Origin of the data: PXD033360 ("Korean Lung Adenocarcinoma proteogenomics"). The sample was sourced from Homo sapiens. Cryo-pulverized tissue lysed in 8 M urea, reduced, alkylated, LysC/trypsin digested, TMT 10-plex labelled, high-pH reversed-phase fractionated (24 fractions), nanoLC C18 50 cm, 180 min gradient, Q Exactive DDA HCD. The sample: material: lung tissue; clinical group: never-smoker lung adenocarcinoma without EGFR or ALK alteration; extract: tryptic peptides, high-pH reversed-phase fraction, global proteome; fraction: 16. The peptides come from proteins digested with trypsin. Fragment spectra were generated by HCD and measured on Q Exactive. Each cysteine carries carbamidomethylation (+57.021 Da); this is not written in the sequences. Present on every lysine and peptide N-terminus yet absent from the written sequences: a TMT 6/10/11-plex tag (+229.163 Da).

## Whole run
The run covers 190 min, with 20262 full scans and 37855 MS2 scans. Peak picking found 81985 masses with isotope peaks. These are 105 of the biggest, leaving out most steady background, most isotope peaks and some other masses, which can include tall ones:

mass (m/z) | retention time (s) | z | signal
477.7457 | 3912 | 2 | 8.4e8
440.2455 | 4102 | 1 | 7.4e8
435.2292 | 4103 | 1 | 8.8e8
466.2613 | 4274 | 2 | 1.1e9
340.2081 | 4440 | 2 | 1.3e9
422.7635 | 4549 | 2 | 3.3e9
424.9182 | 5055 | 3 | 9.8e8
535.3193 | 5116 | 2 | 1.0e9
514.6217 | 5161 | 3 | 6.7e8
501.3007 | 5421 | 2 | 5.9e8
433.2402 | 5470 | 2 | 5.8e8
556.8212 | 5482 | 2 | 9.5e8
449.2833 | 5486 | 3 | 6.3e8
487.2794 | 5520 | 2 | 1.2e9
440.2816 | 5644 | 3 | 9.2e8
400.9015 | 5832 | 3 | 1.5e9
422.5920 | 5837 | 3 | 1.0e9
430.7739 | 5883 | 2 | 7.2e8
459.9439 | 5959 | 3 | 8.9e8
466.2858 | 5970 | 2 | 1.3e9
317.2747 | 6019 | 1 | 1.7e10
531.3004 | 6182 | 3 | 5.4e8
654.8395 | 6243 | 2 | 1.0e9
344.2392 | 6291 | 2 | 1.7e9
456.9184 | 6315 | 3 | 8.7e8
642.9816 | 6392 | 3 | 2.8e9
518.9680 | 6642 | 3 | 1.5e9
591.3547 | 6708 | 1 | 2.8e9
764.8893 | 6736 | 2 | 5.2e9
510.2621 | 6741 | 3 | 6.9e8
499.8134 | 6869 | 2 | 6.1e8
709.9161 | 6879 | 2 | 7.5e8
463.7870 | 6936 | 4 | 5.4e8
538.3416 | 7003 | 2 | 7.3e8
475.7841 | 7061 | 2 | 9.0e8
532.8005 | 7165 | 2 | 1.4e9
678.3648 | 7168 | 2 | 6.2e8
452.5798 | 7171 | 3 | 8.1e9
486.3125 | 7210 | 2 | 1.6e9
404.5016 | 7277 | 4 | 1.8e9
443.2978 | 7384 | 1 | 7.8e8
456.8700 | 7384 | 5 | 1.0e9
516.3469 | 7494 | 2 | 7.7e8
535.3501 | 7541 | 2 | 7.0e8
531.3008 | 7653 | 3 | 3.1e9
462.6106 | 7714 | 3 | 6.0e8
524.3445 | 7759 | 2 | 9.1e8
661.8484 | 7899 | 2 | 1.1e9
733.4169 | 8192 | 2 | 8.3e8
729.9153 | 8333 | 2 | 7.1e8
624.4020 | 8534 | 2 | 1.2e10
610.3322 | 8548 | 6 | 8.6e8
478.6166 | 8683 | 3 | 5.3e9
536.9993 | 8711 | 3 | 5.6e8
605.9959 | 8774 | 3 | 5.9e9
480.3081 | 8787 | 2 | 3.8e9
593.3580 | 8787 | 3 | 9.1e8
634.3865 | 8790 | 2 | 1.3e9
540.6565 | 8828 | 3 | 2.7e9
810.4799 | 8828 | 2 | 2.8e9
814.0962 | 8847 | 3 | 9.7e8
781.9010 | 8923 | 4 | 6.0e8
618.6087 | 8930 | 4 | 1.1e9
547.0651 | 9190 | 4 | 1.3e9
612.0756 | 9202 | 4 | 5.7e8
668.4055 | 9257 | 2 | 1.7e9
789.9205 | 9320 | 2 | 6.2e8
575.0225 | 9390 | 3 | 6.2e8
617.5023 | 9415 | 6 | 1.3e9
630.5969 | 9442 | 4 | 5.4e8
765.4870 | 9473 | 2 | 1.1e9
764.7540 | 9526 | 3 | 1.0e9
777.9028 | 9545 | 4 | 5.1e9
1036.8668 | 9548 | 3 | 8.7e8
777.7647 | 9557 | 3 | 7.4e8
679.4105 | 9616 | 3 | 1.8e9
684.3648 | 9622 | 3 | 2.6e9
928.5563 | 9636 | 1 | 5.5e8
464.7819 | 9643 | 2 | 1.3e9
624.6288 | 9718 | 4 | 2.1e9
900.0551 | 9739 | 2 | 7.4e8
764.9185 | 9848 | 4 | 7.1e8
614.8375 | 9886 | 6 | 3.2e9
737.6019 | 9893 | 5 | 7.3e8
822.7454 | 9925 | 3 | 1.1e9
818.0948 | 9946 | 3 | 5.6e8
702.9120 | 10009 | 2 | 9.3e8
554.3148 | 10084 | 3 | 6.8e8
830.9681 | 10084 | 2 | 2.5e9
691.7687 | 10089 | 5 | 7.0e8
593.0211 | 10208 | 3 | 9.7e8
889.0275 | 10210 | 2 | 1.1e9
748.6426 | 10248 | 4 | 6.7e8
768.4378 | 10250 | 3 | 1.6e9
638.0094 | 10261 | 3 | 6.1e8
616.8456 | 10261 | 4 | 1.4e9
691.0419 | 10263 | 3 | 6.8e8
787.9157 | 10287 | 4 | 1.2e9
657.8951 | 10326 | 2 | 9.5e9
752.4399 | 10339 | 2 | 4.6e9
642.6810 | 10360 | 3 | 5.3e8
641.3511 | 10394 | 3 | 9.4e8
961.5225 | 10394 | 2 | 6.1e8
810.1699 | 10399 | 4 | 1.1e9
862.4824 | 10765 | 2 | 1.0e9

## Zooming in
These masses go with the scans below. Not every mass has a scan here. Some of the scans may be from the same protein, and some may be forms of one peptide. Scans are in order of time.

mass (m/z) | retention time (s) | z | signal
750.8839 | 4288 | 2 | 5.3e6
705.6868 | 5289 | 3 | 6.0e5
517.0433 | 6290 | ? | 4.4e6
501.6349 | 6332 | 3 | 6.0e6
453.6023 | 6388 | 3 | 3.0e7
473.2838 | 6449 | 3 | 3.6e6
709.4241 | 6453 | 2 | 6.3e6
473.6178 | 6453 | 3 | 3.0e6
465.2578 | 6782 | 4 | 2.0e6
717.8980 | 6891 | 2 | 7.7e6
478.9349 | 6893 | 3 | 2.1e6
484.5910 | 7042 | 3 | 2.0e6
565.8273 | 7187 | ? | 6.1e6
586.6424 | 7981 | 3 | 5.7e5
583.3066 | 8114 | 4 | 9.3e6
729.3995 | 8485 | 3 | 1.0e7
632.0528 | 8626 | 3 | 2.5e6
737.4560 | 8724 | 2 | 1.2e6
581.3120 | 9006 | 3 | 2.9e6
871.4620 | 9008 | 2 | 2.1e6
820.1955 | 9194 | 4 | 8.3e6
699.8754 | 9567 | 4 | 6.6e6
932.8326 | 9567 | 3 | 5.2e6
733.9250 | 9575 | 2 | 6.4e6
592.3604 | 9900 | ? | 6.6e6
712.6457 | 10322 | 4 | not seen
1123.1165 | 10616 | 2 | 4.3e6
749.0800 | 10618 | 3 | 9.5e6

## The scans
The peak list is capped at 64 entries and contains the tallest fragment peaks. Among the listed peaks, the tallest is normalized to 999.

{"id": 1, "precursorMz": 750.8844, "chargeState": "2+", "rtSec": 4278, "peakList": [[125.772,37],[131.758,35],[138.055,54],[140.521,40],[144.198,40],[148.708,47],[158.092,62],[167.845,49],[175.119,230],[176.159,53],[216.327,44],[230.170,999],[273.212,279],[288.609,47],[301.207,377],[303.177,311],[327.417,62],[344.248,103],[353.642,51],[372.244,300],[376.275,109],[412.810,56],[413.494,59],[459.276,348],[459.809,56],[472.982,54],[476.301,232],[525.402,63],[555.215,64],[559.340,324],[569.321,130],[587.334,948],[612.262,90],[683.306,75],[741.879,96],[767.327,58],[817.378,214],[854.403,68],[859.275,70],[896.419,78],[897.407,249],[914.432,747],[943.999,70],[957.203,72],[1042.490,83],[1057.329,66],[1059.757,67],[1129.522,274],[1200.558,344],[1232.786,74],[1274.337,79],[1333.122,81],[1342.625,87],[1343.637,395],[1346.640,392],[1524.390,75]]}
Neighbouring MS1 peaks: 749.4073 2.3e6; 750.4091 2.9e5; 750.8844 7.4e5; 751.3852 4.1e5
Annotated peaks:
mz,ion
158.092,y(1)-NH3
175.119,y(1)
230.170,tag ion
273.212,a(1)
301.207,b(1)
303.177,y(3)
344.248,a(2)
372.244,b(2)
459.276,b(3)
559.340,a(4)
569.321,b(4)-H2O
587.334,b(4)
612.262,PPNSSE internal
741.879,p-H2O^2
817.378,y(8)
896.419,y(9)-H2O
897.407,y(9)-NH3
914.432,y(9)
1042.490,y(10)
1129.522,y(11)
1200.558,y(12)
Leading candidate: AASQPPNSSEAGR, 0.99

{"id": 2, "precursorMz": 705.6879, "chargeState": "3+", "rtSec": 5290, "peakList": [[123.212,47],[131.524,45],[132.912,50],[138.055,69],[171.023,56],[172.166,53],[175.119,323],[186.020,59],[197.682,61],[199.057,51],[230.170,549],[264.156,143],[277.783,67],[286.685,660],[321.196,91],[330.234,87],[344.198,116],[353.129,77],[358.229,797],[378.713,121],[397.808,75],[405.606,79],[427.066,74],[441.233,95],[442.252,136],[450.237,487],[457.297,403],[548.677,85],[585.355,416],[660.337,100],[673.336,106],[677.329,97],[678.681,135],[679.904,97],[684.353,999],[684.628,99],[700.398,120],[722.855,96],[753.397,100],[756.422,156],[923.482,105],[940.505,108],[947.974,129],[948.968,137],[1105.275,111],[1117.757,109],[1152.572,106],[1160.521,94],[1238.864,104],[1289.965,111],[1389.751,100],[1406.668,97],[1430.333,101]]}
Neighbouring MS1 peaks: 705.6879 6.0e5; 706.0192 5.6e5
Annotated peaks:
mz,ion
175.119,y(1)
230.170,tag ion
286.685,y(4)^2
330.234,a(1)
344.198,y(5)^2
358.229,b(1)
442.252,y(3)-NH3
457.297,b(2)
585.355,b(3)
684.353,p-CH4SO^3
756.422,b(5)
923.482,b(7)-NH3
940.505,b(7)
Leading candidate: QVQNGPSPDEM[Oxidation]DIQRR, 0.99

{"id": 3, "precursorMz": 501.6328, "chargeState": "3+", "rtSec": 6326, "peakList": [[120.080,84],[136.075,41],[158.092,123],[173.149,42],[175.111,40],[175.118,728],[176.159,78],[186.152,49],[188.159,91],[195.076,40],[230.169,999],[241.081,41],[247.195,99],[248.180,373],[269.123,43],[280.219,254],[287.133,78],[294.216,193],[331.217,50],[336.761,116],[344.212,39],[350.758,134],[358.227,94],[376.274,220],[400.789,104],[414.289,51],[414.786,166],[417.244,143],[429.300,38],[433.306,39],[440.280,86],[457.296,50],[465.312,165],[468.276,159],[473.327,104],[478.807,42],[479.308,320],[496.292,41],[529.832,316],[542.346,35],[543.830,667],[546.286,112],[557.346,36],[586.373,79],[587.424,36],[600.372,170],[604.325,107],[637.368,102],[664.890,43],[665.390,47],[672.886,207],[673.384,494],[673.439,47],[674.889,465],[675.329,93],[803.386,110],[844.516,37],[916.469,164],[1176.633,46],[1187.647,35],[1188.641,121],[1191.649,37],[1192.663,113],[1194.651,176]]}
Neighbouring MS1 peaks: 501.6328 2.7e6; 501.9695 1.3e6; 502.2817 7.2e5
Annotated peaks:
mz,ion
158.092,y(1)-NH3
175.118,y(1)
230.169,tag ion
287.133,y(2)-NH3
294.216,b(1)^2
350.758,b(2)^2
414.786,b(3)^2
417.244,y(3)
479.308,b(4)^2
543.830,b(5)^2
546.286,y(4)
587.424,b(1)
600.372,b(6)^2
664.890,b(7)^2
665.390,b(7)^2 13C
675.329,y(5)
803.386,y(6)
916.469,y(7)
Leading candidate: KLQEELER, 0.90

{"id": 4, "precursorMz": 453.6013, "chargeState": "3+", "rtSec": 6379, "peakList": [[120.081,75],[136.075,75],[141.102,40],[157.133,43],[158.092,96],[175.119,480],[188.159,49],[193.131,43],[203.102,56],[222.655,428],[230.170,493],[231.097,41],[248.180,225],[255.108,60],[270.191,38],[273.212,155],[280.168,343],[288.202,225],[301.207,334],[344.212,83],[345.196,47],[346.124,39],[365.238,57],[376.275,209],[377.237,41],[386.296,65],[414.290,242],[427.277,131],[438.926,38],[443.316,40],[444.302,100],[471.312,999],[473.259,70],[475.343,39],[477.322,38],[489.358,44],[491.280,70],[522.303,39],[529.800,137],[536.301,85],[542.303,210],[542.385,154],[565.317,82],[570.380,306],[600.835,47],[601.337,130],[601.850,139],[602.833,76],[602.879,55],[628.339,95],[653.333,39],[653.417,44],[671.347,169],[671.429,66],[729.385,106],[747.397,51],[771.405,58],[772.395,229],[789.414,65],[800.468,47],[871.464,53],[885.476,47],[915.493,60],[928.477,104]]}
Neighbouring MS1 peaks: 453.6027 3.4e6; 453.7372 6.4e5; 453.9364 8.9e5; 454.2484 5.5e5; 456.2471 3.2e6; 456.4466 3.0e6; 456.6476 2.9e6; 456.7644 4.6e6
Annotated peaks:
mz,ion
158.092,y(1)-NH3
175.119,y(1)
203.102,TE-CO internal
222.655,y(3)^2
230.170,tag ion
231.097,TE internal
270.191,y(2)-H2O
273.212,a(1)
280.168,y(4)^2
288.202,y(2)
301.207,b(1)
346.124,TED internal
386.296,a(2)
414.290,b(2)
427.277,y(3)-NH3
443.316,a(3)
444.302,y(3)
471.312,b(3)
473.259,y(8)^2
529.800,y(9)^2
536.301,b(8)^2
542.303,y(4)-NH3
542.385,a(4)
570.380,b(4)
653.417,b(5)-H2O
671.347,y(5)-NH3
671.429,b(5)
771.405,y(6)-H2O
772.395,y(6)-NH3
789.414,y(6)
800.468,b(6)
871.464,y(7)-NH3
915.493,b(7)
928.477,y(8)-NH3
Leading candidate: ALGVTEDRLR, 0.99

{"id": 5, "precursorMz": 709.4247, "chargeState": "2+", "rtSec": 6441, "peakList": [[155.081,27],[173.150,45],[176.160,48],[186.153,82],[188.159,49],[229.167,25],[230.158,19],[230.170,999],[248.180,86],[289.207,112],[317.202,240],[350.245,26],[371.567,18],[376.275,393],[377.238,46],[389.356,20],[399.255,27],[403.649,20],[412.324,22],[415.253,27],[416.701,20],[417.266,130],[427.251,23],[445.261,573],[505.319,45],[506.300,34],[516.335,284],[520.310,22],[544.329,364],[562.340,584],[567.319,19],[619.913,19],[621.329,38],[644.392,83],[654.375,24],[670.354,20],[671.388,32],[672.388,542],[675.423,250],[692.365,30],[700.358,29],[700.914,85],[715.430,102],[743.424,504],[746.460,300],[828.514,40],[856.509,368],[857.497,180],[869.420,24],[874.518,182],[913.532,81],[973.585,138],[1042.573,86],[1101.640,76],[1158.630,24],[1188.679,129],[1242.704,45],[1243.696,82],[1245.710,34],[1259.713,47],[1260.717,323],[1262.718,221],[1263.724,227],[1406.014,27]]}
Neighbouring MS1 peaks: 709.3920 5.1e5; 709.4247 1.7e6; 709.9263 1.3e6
Annotated peaks:
mz,ion
230.170,tag ion
289.207,a(1)
317.202,b(1)
376.275,y(1)
417.266,a(2)
427.251,b(2)-H2O
445.261,b(2)
505.319,y(2)
516.335,a(3)
544.329,b(3)
562.340,y(3)
644.392,a(4)
654.375,b(4)-H2O
672.388,b(4)
675.423,y(4)
700.914,p-NH3^2
715.430,a(5)
743.424,b(5)
746.460,y(5)
828.514,a(6)
856.509,b(6)
857.497,y(6)-NH3
874.518,y(6)
913.532,b(7)
973.585,y(7)
1042.573,b(8)
1101.640,y(8)
Leading candidate: SQVQAIGEK, 0.99

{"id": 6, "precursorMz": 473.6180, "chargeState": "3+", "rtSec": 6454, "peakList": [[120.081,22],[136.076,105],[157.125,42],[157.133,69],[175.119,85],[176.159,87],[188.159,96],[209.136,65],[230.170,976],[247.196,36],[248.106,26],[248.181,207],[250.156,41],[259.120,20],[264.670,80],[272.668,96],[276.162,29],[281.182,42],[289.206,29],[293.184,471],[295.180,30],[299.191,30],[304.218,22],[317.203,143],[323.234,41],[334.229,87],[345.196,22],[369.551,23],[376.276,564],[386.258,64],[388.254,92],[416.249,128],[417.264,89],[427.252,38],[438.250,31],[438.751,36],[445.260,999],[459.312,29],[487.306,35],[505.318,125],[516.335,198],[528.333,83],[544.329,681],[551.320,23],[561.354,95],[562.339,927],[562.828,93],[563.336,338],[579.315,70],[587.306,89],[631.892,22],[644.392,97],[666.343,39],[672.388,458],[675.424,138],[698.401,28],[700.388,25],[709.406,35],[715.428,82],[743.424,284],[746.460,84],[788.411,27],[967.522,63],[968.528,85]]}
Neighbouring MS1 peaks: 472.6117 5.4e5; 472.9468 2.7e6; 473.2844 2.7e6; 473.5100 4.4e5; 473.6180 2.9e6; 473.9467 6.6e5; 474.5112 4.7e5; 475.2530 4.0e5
Annotated peaks:
mz,ion
230.170,tag ion
272.668,y(3)-H2O^2
289.206,a(1)
317.203,b(1)
376.276,y(1)
417.264,a(2)
427.252,b(2)-H2O
445.260,b(2)
487.306,y(2)-H2O
505.318,y(2)
516.335,a(3)
544.329,b(3)
562.339,y(3)
644.392,a(4)
672.388,b(4)
675.424,y(4)
715.428,a(5)
743.424,b(5)
746.460,y(5)
Leading candidate: SQVQAIGEK with an M+1 precursor, 0.99

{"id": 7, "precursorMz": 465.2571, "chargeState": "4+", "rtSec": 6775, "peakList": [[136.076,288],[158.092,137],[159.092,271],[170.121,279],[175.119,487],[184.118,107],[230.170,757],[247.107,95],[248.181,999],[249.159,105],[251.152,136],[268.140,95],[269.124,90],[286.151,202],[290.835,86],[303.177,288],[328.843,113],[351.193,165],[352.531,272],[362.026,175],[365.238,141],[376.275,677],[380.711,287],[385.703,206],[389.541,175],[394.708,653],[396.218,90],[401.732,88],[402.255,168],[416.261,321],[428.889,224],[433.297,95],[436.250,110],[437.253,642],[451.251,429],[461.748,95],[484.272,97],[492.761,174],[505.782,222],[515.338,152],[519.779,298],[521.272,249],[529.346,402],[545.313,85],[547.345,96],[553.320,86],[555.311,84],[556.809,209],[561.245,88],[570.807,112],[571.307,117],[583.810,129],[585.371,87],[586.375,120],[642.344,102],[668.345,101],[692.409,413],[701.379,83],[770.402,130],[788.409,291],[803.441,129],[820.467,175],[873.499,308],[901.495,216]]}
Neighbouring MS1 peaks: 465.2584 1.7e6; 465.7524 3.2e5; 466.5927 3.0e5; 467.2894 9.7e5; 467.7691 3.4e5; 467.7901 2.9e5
Annotated peaks:
mz,ion
136.076,Imm-Y
158.092,y(1)-NH3
175.119,y(1)
230.170,tag ion
251.152,b(2)^2
286.151,y(2)-NH3
303.177,y(2)
351.193,b(4)^2
385.703,b(5)-H2O^2
389.541,b(8)^3
394.708,b(5)^2
416.261,y(3)
451.251,b(6)^2
484.272,b(2)-NH3
519.779,b(7)^2
529.346,y(4)
555.311,b(3)-NH3
570.807,y(9)-NH3^2
571.307,y(9)-NH3^2 13C
583.810,b(8)^2
692.409,y(5)
701.379,b(4)
770.402,b(5)-H2O
788.409,b(5)
803.441,y(6)-NH3
820.467,y(6)
873.499,a(6)
901.495,b(6)
Leading candidate: RDAESIHQYLLQR, 0.99

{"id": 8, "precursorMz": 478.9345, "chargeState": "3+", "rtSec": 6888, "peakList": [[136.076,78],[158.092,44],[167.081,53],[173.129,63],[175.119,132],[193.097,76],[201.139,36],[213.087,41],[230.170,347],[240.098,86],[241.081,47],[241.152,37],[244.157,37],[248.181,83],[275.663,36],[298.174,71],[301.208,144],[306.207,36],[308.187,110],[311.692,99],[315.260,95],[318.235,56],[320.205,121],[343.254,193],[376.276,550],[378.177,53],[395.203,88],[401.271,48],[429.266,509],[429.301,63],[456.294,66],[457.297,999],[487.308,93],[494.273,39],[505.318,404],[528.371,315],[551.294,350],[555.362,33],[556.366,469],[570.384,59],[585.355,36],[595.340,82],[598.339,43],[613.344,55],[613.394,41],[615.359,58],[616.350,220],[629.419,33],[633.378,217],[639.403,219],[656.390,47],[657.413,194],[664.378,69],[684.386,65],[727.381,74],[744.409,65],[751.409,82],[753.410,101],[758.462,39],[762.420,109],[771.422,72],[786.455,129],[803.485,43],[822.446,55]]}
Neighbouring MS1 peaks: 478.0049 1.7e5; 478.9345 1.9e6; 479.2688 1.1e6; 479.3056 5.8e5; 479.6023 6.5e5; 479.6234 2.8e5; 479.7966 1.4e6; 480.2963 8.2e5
Annotated peaks:
mz,ion
136.076,Imm-Y
158.092,y(1)-NH3
175.119,y(1)
230.170,tag ion
301.208,b(1)
378.177,y(3)-NH3
395.203,y(3)
401.271,a(2)
429.266,b(2)
494.273,y(4)
551.294,y(5)
595.340,b(4)-H2O
656.390,a(5)
664.378,y(6)
684.386,b(5)
751.409,y(7)
753.410,b(6)-H2O
771.422,b(6)
822.446,y(8)
Leading candidate: AQPSASLGVGYR, 0.99

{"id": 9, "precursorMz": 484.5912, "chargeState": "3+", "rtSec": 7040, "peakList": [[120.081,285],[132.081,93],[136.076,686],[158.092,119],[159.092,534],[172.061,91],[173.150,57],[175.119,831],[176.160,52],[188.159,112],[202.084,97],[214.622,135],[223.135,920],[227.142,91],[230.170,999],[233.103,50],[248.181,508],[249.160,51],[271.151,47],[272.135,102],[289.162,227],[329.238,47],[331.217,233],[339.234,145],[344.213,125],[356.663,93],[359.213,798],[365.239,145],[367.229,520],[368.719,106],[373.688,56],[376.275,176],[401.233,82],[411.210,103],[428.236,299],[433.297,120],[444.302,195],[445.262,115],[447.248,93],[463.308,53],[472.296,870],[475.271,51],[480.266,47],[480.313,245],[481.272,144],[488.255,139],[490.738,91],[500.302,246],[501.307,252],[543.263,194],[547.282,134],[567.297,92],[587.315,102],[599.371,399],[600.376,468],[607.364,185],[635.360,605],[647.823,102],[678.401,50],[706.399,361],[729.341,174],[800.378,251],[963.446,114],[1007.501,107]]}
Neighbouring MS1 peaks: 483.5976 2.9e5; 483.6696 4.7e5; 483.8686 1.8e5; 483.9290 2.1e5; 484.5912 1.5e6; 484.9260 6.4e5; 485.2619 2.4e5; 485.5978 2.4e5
Annotated peaks:
mz,ion
136.076,Imm-Y
158.092,y(1)-NH3
159.092,Imm-W
175.119,y(1)
214.622,y(3)-NH3^2
223.135,y(3)^2
230.170,tag ion
271.151,NR internal
272.135,y(4)-NH3^2
331.217,y(2)
359.213,b(1)
373.688,y(5)^2
428.236,y(3)-NH3
444.302,a(2)
445.262,y(3)
472.296,b(2)
490.738,y(7)^2
543.263,y(4)-NH3
547.282,y(8)^2
607.364,a(3)
635.360,b(3)
678.401,a(4)
706.399,b(4)
729.341,y(5)-NH3
800.378,y(6)-NH3
963.446,y(7)-NH3
1007.501,b(6)
Leading candidate: ELYAWDNRR, 0.99

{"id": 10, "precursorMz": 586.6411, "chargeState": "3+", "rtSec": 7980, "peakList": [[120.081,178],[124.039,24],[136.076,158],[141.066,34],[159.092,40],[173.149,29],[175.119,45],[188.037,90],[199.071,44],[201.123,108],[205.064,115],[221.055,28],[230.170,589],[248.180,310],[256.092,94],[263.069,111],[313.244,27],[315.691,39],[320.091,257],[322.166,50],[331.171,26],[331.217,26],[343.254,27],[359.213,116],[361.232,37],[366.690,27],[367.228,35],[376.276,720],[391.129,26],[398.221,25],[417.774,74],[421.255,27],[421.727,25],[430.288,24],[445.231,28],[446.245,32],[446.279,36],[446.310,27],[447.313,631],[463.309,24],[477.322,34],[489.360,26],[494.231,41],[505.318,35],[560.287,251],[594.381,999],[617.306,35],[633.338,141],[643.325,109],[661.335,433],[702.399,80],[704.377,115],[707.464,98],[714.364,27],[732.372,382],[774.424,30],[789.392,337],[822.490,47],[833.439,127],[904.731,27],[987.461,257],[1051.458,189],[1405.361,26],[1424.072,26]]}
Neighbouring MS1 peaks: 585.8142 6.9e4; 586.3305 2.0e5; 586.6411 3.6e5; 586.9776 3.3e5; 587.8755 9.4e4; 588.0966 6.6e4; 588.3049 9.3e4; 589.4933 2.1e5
Annotated peaks:
mz,ion
120.081,Imm-F
205.064,GM[Oxidation] internal
230.170,tag ion
263.069,M[Oxidation]D internal
320.091,GM[Oxidation]D internal
331.217,a(1)
359.213,b(1)
376.276,y(1)
391.129,AGM[Oxidation]D internal
430.288,y(2)-NH3
446.245,b(2)
447.313,y(2)
560.287,b(3)
594.381,y(3)
633.338,a(4)
643.325,b(4)-H2O
661.335,b(4)
704.377,a(5)
707.464,y(4)
714.364,b(5)-H2O
732.372,b(5)
789.392,b(6)
822.490,y(5)
987.461,b(8)-CH4SO
1051.458,b(8)
Leading candidate: ESNTAGM[Oxidation]DIFAK, 0.99

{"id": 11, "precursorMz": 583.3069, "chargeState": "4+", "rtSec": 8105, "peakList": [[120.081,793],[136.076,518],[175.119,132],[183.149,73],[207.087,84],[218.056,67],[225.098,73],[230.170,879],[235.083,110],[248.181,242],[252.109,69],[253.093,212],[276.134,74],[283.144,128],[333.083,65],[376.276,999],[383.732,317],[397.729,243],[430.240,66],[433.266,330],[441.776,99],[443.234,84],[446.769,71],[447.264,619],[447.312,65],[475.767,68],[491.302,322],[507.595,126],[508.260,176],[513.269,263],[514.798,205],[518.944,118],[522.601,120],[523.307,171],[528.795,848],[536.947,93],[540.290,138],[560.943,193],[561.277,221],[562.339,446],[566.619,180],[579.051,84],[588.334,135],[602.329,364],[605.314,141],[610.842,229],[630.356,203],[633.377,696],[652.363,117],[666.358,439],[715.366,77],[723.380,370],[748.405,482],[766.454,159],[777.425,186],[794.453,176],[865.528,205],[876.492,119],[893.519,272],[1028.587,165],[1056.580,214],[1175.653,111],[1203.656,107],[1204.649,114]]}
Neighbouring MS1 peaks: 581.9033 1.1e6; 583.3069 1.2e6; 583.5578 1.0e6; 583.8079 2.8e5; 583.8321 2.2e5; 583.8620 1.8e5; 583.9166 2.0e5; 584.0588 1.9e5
Annotated peaks:
mz,ion
120.081,Imm-F
136.076,Imm-Y
225.098,HD-CO internal
230.170,tag ion
252.109,NH internal
253.093,HD internal
276.134,FQ internal
376.276,y(1)
397.729,b(5)^2
443.234,y(6)^2
447.264,b(6)^2
491.302,y(2)
528.795,b(7)^2
562.339,y(3)
566.619,b(12)^3
579.051,p-NH3^4
602.329,b(8)^2
630.356,b(4)-NH3
633.377,y(4)
666.358,b(9)^2
723.380,b(10)^2
748.405,y(5)
766.454,a(5)
777.425,b(5)-NH3
794.453,b(5)
865.528,a(6)
876.492,b(6)-NH3
893.519,b(6)
1028.587,a(7)
1056.580,b(7)
1175.653,a(8)
1203.656,b(8)
Leading candidate: RGFGFVYFQNHDAADK, 0.99

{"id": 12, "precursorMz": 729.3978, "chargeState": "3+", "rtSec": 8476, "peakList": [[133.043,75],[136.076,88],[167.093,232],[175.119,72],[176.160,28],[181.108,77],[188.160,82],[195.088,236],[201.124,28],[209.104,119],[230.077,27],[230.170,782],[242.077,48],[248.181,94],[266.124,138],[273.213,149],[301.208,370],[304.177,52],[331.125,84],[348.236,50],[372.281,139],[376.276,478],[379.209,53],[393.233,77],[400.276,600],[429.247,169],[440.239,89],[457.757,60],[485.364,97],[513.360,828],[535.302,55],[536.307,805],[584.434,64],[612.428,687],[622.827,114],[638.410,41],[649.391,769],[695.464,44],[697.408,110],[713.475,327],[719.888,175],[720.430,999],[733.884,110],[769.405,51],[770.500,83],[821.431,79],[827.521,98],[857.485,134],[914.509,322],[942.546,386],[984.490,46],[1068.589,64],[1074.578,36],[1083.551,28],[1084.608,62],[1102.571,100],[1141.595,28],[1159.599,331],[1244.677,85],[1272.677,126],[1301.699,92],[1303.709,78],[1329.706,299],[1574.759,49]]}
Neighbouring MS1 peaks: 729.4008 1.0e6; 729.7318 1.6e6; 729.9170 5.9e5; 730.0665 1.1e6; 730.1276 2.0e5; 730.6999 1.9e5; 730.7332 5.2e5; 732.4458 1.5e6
Annotated peaks:
mz,ion
133.043,Imm-C(cam)
167.093,GH-CO internal
181.108,HA-CO internal
195.088,GH internal
201.124,VT internal
209.104,HA internal
230.077,GGD internal
230.170,tag ion
266.124,GHA internal
273.213,a(1)
301.208,b(1)
331.125,TGGD internal
372.281,a(2)
376.276,y(1)
379.209,LGHA internal
400.276,b(2)
429.247,y(5)^2
457.757,y(6)^2
485.364,a(3)
513.360,b(3)
536.307,y(2)
584.434,a(4)
612.428,b(4)
622.827,y(9)^2
649.391,y(3)
695.464,b(5)-H2O
713.475,b(5)
720.430,y(4)
733.884,b(13)^2
769.405,b(14)^2
770.500,b(6)
827.521,b(7)
857.485,y(5)
914.509,y(6)
942.546,b(8)
1074.578,a(9)
1084.608,y(8)
1102.571,b(9)
1141.595,b(10)-H2O
1159.599,b(10)
1272.677,b(11)
1329.706,b(12)
1574.759,y(13)
Leading candidate: AVLVTGGDCGLGHALCK, 0.99

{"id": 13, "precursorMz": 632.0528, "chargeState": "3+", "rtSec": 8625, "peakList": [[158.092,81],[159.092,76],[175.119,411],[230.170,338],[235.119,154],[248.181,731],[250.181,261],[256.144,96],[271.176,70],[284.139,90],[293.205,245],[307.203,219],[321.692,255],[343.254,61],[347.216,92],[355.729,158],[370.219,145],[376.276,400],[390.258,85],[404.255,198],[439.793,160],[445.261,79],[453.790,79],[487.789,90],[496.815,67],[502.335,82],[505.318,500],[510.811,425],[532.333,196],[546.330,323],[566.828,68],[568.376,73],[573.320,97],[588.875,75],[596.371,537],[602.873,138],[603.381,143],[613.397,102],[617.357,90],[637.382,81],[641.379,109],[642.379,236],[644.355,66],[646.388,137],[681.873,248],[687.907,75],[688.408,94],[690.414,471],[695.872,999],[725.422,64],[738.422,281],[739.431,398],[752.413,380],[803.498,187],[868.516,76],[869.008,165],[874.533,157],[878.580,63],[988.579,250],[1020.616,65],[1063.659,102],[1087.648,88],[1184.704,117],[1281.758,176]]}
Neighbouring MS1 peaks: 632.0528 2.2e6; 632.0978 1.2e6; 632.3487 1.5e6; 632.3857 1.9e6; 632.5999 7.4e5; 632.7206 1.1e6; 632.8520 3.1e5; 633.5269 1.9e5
Annotated peaks:
mz,ion
158.092,y(1)-NH3
175.119,y(1)
230.170,tag ion
250.181,b(2)^2
271.176,y(2)-NH3
307.203,b(3)^2
343.254,b(1)
347.216,b(4)-NH3^2
355.729,b(4)^2
404.255,b(5)^2
453.790,b(6)^2
502.335,y(4)
510.811,b(7)^2
546.330,b(8)^2
596.371,b(3)-NH3
602.873,b(9)^2
603.381,y(5)
613.397,b(3)
637.382,b(10)-H2O^2
641.379,y(12)^2
646.388,b(10)^2
687.907,b(11)-H2O^2
688.408,b(11)-H2O^2 13C
690.414,y(6)
803.498,y(7)
874.533,y(8)
988.579,y(9)
1020.616,b(7)
1087.648,y(10)
1184.704,y(11)
1281.758,y(12)
Leading candidate: LRNPPVNAISTTLLR, 0.99

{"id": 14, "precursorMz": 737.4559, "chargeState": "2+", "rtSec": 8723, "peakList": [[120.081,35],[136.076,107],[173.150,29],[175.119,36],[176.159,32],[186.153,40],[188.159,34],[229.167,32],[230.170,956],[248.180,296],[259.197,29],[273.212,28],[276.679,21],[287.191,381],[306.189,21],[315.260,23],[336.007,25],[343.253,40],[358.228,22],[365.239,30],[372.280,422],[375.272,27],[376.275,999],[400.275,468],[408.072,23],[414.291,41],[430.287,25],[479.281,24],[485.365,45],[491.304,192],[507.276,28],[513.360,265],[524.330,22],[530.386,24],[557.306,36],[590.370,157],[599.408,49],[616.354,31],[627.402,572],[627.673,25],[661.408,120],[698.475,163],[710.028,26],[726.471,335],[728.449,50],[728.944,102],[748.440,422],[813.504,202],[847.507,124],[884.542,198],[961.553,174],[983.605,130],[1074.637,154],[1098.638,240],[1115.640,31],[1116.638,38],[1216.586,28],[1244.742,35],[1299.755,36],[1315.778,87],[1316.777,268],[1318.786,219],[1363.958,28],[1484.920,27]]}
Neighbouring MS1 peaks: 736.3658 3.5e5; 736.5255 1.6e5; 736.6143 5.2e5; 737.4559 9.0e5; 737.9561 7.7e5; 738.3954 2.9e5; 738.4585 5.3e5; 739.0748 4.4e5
Annotated peaks:
mz,ion
230.170,tag ion
259.197,a(1)
287.191,b(1)
372.280,a(2)
376.275,y(1)
400.275,b(2)
485.365,a(3)
491.304,y(2)
513.360,b(3)
590.370,y(3)
599.408,a(4)
627.402,b(4)
661.408,y(4)
698.475,a(5)
726.471,b(5)
728.449,p-H2O^2
728.944,p-NH3^2
748.440,y(5)
813.504,b(6)
847.507,y(6)
884.542,b(7)
961.553,y(7)
983.605,b(8)
1074.637,y(8)
1098.638,b(9)
Leading candidate: GILNVSAVDK, 0.99

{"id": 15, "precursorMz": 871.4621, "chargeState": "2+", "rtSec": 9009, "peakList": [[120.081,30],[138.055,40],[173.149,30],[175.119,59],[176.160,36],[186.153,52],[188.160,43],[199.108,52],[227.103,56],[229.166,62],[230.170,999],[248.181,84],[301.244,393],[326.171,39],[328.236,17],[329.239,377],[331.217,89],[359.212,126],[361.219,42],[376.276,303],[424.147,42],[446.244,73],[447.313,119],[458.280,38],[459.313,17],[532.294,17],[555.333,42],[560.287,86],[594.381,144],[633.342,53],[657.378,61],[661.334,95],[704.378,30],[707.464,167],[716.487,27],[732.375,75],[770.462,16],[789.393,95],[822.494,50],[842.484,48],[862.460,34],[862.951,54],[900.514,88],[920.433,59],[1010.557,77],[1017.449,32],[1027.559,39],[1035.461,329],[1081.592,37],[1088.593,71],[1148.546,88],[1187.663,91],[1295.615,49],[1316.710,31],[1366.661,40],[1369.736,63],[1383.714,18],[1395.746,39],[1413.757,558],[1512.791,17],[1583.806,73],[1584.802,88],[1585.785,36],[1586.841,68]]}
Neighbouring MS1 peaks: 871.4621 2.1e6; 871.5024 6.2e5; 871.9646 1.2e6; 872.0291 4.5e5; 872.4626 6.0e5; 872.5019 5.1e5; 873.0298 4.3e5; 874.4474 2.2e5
Relative to scan 10, this peptide measures about 15.99 Da lighter. The peaks in common include scan 10's b(4), b(5), b(6), y(1), y(2), y(3), y(4) and y(5). Moved by the same mass: that scan's b(8) to 1035.461.
Annotated peaks:
mz,ion
120.081,Imm-F
230.170,tag ion
331.217,a(1)
359.212,b(1)
376.276,y(1)
446.244,b(2)
447.313,y(2)
532.294,a(3)
560.287,b(3)
594.381,y(3)
633.342,a(4)
661.334,b(4)
704.378,a(5)
707.464,y(4)
732.375,b(5)
789.393,b(6)
822.494,y(5)
862.460,p-H2O^2
862.951,p-NH3^2
920.433,b(7)
1010.557,y(7)
1017.449,b(8)-H2O
1035.461,b(8)
1081.592,y(8)
1148.546,b(9)
1295.615,b(10)
1366.661,b(11)
1383.714,y(11)
Leading candidate: ESNTAGMDIFAK, 0.99

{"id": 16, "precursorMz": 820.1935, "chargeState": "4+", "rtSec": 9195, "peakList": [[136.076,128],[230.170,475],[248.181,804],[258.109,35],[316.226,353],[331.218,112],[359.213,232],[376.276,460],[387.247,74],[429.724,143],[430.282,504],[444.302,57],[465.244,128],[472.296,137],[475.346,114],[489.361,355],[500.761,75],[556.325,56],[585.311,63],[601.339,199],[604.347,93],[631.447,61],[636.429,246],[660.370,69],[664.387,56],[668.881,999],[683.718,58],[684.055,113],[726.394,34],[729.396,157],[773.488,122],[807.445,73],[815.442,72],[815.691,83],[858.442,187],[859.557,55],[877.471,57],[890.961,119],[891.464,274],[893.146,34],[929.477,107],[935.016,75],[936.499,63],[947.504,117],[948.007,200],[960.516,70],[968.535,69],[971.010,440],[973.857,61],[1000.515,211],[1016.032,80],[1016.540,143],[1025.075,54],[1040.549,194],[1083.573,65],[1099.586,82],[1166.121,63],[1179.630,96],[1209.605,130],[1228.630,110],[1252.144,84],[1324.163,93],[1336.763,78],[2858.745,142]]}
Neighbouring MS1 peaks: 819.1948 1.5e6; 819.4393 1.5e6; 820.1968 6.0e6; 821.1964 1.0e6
Annotated peaks:
mz,ion
230.170,tag ion
258.109,EQ internal
316.226,y(3)^2
331.218,a(1)
359.213,b(1)
376.276,y(1)
430.282,y(5)^2
444.302,a(2)
472.296,b(2)
475.346,y(2)
556.325,y(7)^2
601.339,b(3)
631.447,y(3)
660.370,y(9)-NH3^2
668.881,y(9)^2
683.718,y(15)^3
684.055,y(15)^3 13C
726.394,y(10)^2
729.396,b(4)
815.442,p-H2O^4
815.691,p-NH3^4
858.442,b(5)
859.557,y(5)
929.477,b(6)
968.535,y(14)^2
971.010,b(15)^2
1000.515,b(7)
1025.075,y(15)^2
1083.573,b(17)^2
1099.586,b(8)
1209.605,b(19)^2
1228.630,b(9)
1336.763,y(9)
Leading candidate: EIEQEAAVELSQLRDPQHDLDRVK with an M+1 precursor, 0.99

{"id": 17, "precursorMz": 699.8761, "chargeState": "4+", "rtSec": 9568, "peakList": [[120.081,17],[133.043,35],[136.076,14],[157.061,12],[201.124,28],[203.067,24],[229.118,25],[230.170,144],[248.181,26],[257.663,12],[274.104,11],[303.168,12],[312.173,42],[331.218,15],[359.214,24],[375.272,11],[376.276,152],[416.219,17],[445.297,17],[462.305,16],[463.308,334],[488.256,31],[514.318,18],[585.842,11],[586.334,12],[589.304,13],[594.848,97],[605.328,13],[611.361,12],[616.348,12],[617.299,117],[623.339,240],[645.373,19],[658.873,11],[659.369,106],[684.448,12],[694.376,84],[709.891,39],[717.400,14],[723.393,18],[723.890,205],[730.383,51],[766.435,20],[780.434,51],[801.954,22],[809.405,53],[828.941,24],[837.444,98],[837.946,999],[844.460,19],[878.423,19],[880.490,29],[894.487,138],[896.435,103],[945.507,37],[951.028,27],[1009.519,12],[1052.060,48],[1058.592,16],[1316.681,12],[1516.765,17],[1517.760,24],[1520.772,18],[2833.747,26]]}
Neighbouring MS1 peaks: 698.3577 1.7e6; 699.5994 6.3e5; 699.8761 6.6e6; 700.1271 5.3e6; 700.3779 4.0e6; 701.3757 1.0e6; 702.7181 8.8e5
Annotated peaks:
mz,ion
133.043,Imm-C(cam)
201.124,LS internal
203.067,SD internal
229.118,ID internal
230.170,tag ion
274.104,SDA internal
303.168,y(3)-H2O^2
312.173,y(3)^2
331.218,a(1)
359.214,b(1)
376.276,y(1)
445.297,y(2)-H2O
463.308,y(2)
488.256,b(2)
585.842,b(6)-H2O^2
586.334,b(6)-NH3^2
589.304,a(3)
594.848,b(6)^2
605.328,y(3)-H2O
616.348,KEE internal
617.299,b(3)
623.339,y(3)
659.369,b(7)^2
694.376,y(4)
717.400,TKEE internal
723.890,b(8)^2
730.383,b(4)
780.434,b(9)^2
809.405,y(5)
828.941,b(10)-H2O^2
837.946,b(10)^2
878.423,y(6)-H2O
894.487,b(11)^2
896.435,y(6)
951.028,b(12)^2
1009.519,y(7)
1052.060,b(14)^2
Leading candidate: EEEITKEEIDILSDACSK, 0.99

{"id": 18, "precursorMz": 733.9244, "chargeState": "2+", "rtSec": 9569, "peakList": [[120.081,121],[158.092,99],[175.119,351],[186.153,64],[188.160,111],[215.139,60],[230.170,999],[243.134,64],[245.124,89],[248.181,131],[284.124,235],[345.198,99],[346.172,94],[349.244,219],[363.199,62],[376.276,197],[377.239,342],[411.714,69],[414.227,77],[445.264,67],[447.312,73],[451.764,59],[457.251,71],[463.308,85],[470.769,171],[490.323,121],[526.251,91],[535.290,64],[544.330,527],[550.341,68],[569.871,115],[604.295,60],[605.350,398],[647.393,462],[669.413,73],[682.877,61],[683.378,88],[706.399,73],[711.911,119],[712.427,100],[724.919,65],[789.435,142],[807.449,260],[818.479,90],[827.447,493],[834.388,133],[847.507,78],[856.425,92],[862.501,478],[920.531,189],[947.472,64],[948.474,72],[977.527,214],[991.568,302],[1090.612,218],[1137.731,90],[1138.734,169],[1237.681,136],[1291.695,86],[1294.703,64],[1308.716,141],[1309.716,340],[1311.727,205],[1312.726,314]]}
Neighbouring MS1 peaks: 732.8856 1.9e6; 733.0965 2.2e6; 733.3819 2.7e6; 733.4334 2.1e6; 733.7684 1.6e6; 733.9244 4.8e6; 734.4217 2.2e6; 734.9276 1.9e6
Annotated peaks:
mz,ion
120.081,Imm-F
158.092,y(1)-NH3
175.119,y(1)
230.170,tag ion
245.124,y(2)-NH3
346.172,y(3)-NH3
349.244,a(1)
363.199,y(3)
377.239,b(1)
490.323,b(2)
605.350,b(3)
706.399,b(4)
724.919,p-H2O^2
789.435,b(5)-H2O
807.449,b(5)
862.501,y(8)
920.531,b(6)
977.527,y(9)
991.568,b(7)
1090.612,y(10)
Leading candidate: FIDTTLAITSR, 0.99
Further peaks fit a co-eluting peptide: GGTVPADLEAAAASLPSSK (3+), giving y(1) 376.276, b(3) 445.264, y(2) 463.308, b(4) 544.330, y(3) 550.341, y(4) 647.393, b(7) 827.447, y(6) 847.507

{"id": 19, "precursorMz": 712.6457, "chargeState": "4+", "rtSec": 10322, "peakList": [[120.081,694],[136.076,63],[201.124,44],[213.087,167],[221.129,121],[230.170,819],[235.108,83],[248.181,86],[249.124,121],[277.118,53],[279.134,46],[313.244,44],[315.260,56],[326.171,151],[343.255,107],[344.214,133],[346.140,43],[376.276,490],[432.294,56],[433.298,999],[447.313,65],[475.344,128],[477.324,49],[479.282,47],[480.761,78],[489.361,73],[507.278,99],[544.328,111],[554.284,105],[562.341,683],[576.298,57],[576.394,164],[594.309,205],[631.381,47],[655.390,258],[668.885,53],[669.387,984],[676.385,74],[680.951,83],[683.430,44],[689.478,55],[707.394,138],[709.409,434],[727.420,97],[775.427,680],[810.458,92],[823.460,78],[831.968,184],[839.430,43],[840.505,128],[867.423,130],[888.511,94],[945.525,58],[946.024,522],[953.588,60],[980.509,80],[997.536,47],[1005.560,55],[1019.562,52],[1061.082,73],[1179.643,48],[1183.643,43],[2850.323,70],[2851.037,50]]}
Annotated peaks:
mz,ion
120.081,Imm-F
136.076,Imm-Y
201.124,SL internal
213.087,PD internal
221.129,FT-CO internal
230.170,tag ion
249.124,FT internal
277.118,FE internal
326.171,PDL internal
344.214,b(1)
376.276,y(1)
433.298,y(2)
479.282,a(2)
507.278,b(2)
544.328,y(3)-H2O
554.284,PDLLD internal
562.341,y(3)
576.298,b(3)-H2O
594.309,b(3)
631.381,CLK internal
669.387,b(7)^2
683.430,LKPD internal
707.394,b(4)
709.409,y(4)
775.427,b(9)^2
810.458,y(5)
823.460,b(10)-NH3^2
831.968,b(10)^2
839.430,a(5)
867.423,b(5)
888.511,b(11)^2
946.024,b(12)^2
980.509,b(6)
1019.562,b(13)^2
1061.082,b(14)-H2O^2
Leading candidate: NYSLCLKPDLLDFTFEGK, 0.99

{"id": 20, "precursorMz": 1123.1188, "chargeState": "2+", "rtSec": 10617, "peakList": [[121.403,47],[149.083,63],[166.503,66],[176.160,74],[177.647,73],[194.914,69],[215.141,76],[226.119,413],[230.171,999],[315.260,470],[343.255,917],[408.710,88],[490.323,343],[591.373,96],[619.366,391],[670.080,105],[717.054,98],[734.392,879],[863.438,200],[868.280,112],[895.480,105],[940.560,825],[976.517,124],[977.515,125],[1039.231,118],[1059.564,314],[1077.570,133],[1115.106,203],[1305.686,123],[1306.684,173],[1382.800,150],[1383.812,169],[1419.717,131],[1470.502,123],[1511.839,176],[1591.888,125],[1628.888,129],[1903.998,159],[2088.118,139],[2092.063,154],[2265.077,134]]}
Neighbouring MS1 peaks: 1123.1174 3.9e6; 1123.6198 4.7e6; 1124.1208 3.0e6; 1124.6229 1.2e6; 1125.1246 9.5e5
Annotated peaks:
mz,ion
215.141,LT internal
226.119,PQ internal
230.171,tag ion
315.260,a(1)
343.255,b(1)
490.323,b(2)
591.373,a(3)
619.366,b(3)
734.392,b(4)
863.438,b(5)
895.480,b(13)^2
940.560,y(8)
976.517,b(6)
977.515,b(6) 13C
1059.564,b(7)-H2O
1077.570,b(7)
1305.686,b(9)
1306.684,b(9) 13C
1382.800,y(12)
1383.812,y(12) 13C
1419.717,b(10)
1511.839,y(13)
Leading candidate: LFEDELTLDNLTRPQLV, 0.99

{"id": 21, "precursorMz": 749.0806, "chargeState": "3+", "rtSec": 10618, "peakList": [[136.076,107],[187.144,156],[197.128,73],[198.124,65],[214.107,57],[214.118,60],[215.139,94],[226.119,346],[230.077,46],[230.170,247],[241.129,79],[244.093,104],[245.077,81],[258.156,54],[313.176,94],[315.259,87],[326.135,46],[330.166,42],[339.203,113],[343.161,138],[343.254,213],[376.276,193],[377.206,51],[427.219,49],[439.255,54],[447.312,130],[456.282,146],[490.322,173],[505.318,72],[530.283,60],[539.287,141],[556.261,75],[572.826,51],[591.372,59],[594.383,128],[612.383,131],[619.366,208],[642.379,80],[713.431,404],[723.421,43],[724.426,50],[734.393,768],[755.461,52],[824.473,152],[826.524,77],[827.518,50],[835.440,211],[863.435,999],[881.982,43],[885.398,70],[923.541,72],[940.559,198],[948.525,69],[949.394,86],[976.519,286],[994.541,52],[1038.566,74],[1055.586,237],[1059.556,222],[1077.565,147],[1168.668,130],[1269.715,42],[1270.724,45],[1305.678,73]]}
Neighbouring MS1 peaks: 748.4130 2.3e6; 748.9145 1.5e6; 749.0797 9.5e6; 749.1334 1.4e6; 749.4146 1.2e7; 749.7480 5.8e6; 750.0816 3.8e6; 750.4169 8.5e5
Same neutral mass as scan 20, in a different charge state and at about the same time. Recurring here: scan 20's b(2), b(3), b(4), b(5), b(6), b(7), b(9) and y(8).
Annotated peaks:
mz,ion
187.144,LT-CO internal
197.128,LT-H2O internal
198.124,PQ-CO internal
215.139,LT internal
226.119,PQ internal
230.077,DN internal
230.170,tag ion
245.077,ED internal
258.156,TR internal
315.259,a(1)
330.166,TLD internal
339.203,PQL internal
343.161,LDN internal
343.254,b(1)
439.255,y(4)-NH3
456.282,y(4)
490.322,b(2)
591.372,a(3)
612.383,y(5)
619.366,b(3)
713.431,y(6)
734.393,b(4)
835.440,a(5)
863.435,b(5)
940.559,y(8)
948.525,a(6)
976.519,b(6)
1038.566,y(9)-NH3
1055.586,y(9)
1059.556,b(7)-H2O
1077.565,b(7)
1168.668,y(10)
1269.715,y(11)
1270.724,y(11) 13C
1305.678,b(9)
Leading candidate: LFEDELTLDNLTRPQLV, 0.99

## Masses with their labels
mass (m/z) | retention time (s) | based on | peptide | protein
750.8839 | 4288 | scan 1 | AASQPPNSSEAGR | EVL
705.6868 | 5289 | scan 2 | QVQNGPSPDEM[Oxidation]DIQRR | EVL
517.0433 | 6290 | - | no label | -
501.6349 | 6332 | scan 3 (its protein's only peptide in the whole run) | KLQEELER | UNK (rests on one peptide)
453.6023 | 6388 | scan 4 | ALGVTEDRLR | LETM1
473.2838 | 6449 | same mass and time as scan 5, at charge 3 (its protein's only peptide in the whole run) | SQVQAIGEK | WASHC1 (or a close relative) (rests on one peptide)
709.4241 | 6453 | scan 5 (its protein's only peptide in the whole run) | SQVQAIGEK | WASHC1 (or a close relative) (rests on one peptide)
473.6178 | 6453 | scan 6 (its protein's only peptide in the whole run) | SQVQAIGEK with an M+1 precursor | WASHC1 (or a close relative) (rests on one peptide)
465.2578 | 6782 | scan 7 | RDAESIHQYLLQR | NPEPPS
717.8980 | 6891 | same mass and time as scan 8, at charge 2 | AQPSASLGVGYR | RBM14
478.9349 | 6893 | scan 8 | AQPSASLGVGYR | RBM14
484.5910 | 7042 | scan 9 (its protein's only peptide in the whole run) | ELYAWDNRR | COBL (rests on one peptide)
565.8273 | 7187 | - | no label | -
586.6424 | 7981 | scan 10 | ESNTAGM[Oxidation]DIFAK | CLIC4
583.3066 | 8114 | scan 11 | RGFGFVYFQNHDAADK | HNRNPA0
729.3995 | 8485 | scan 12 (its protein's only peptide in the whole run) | AVLVTGGDCGLGHALCK | HSD17B2 (rests on one peptide)
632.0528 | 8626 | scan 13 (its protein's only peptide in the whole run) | LRNPPVNAISTTLLR | EHHADH (rests on one peptide)
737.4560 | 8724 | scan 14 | GILNVSAVDK | HSPA8
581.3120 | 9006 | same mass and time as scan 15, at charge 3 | ESNTAGMDIFAK | CLIC4
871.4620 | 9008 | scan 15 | ESNTAGMDIFAK | CLIC4
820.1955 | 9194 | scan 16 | EIEQEAAVELSQLRDPQHDLDRVK with an M+1 precursor | UQCRFS1
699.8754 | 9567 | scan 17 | EEEITKEEIDILSDACSK | LETM1
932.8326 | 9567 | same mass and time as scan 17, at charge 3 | EEEITKEEIDILSDACSK | LETM1
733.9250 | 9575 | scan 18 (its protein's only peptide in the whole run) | FIDTTLAITSR | TIMM8B (rests on one peptide)
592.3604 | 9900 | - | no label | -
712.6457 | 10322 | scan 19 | NYSLCLKPDLLDFTFEGK | NPEPPS
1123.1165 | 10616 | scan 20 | LFEDELTLDNLTRPQLV | LETM1
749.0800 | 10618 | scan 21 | LFEDELTLDNLTRPQLV | LETM1

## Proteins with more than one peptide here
- Scans 1 and 2: 2 peptides of Ena/VASP-like protein (EVL, Q9UI08). These scans cover residues 124-139 and 311-323 of its 416 residues.
- Scans 4, 17, 20 and 21: 3 peptides of Mitochondrial proton/calcium exchanger protein (LETM1, O95202). These scans cover residues 311-327, 386-395 and 537-554 of its 739 residues.
- Scans 7 and 19: 2 peptides of Puromycin-sensitive aminopeptidase (NPEPPS, P55786). These scans cover residues 62-79 and 900-912 of its 919 residues.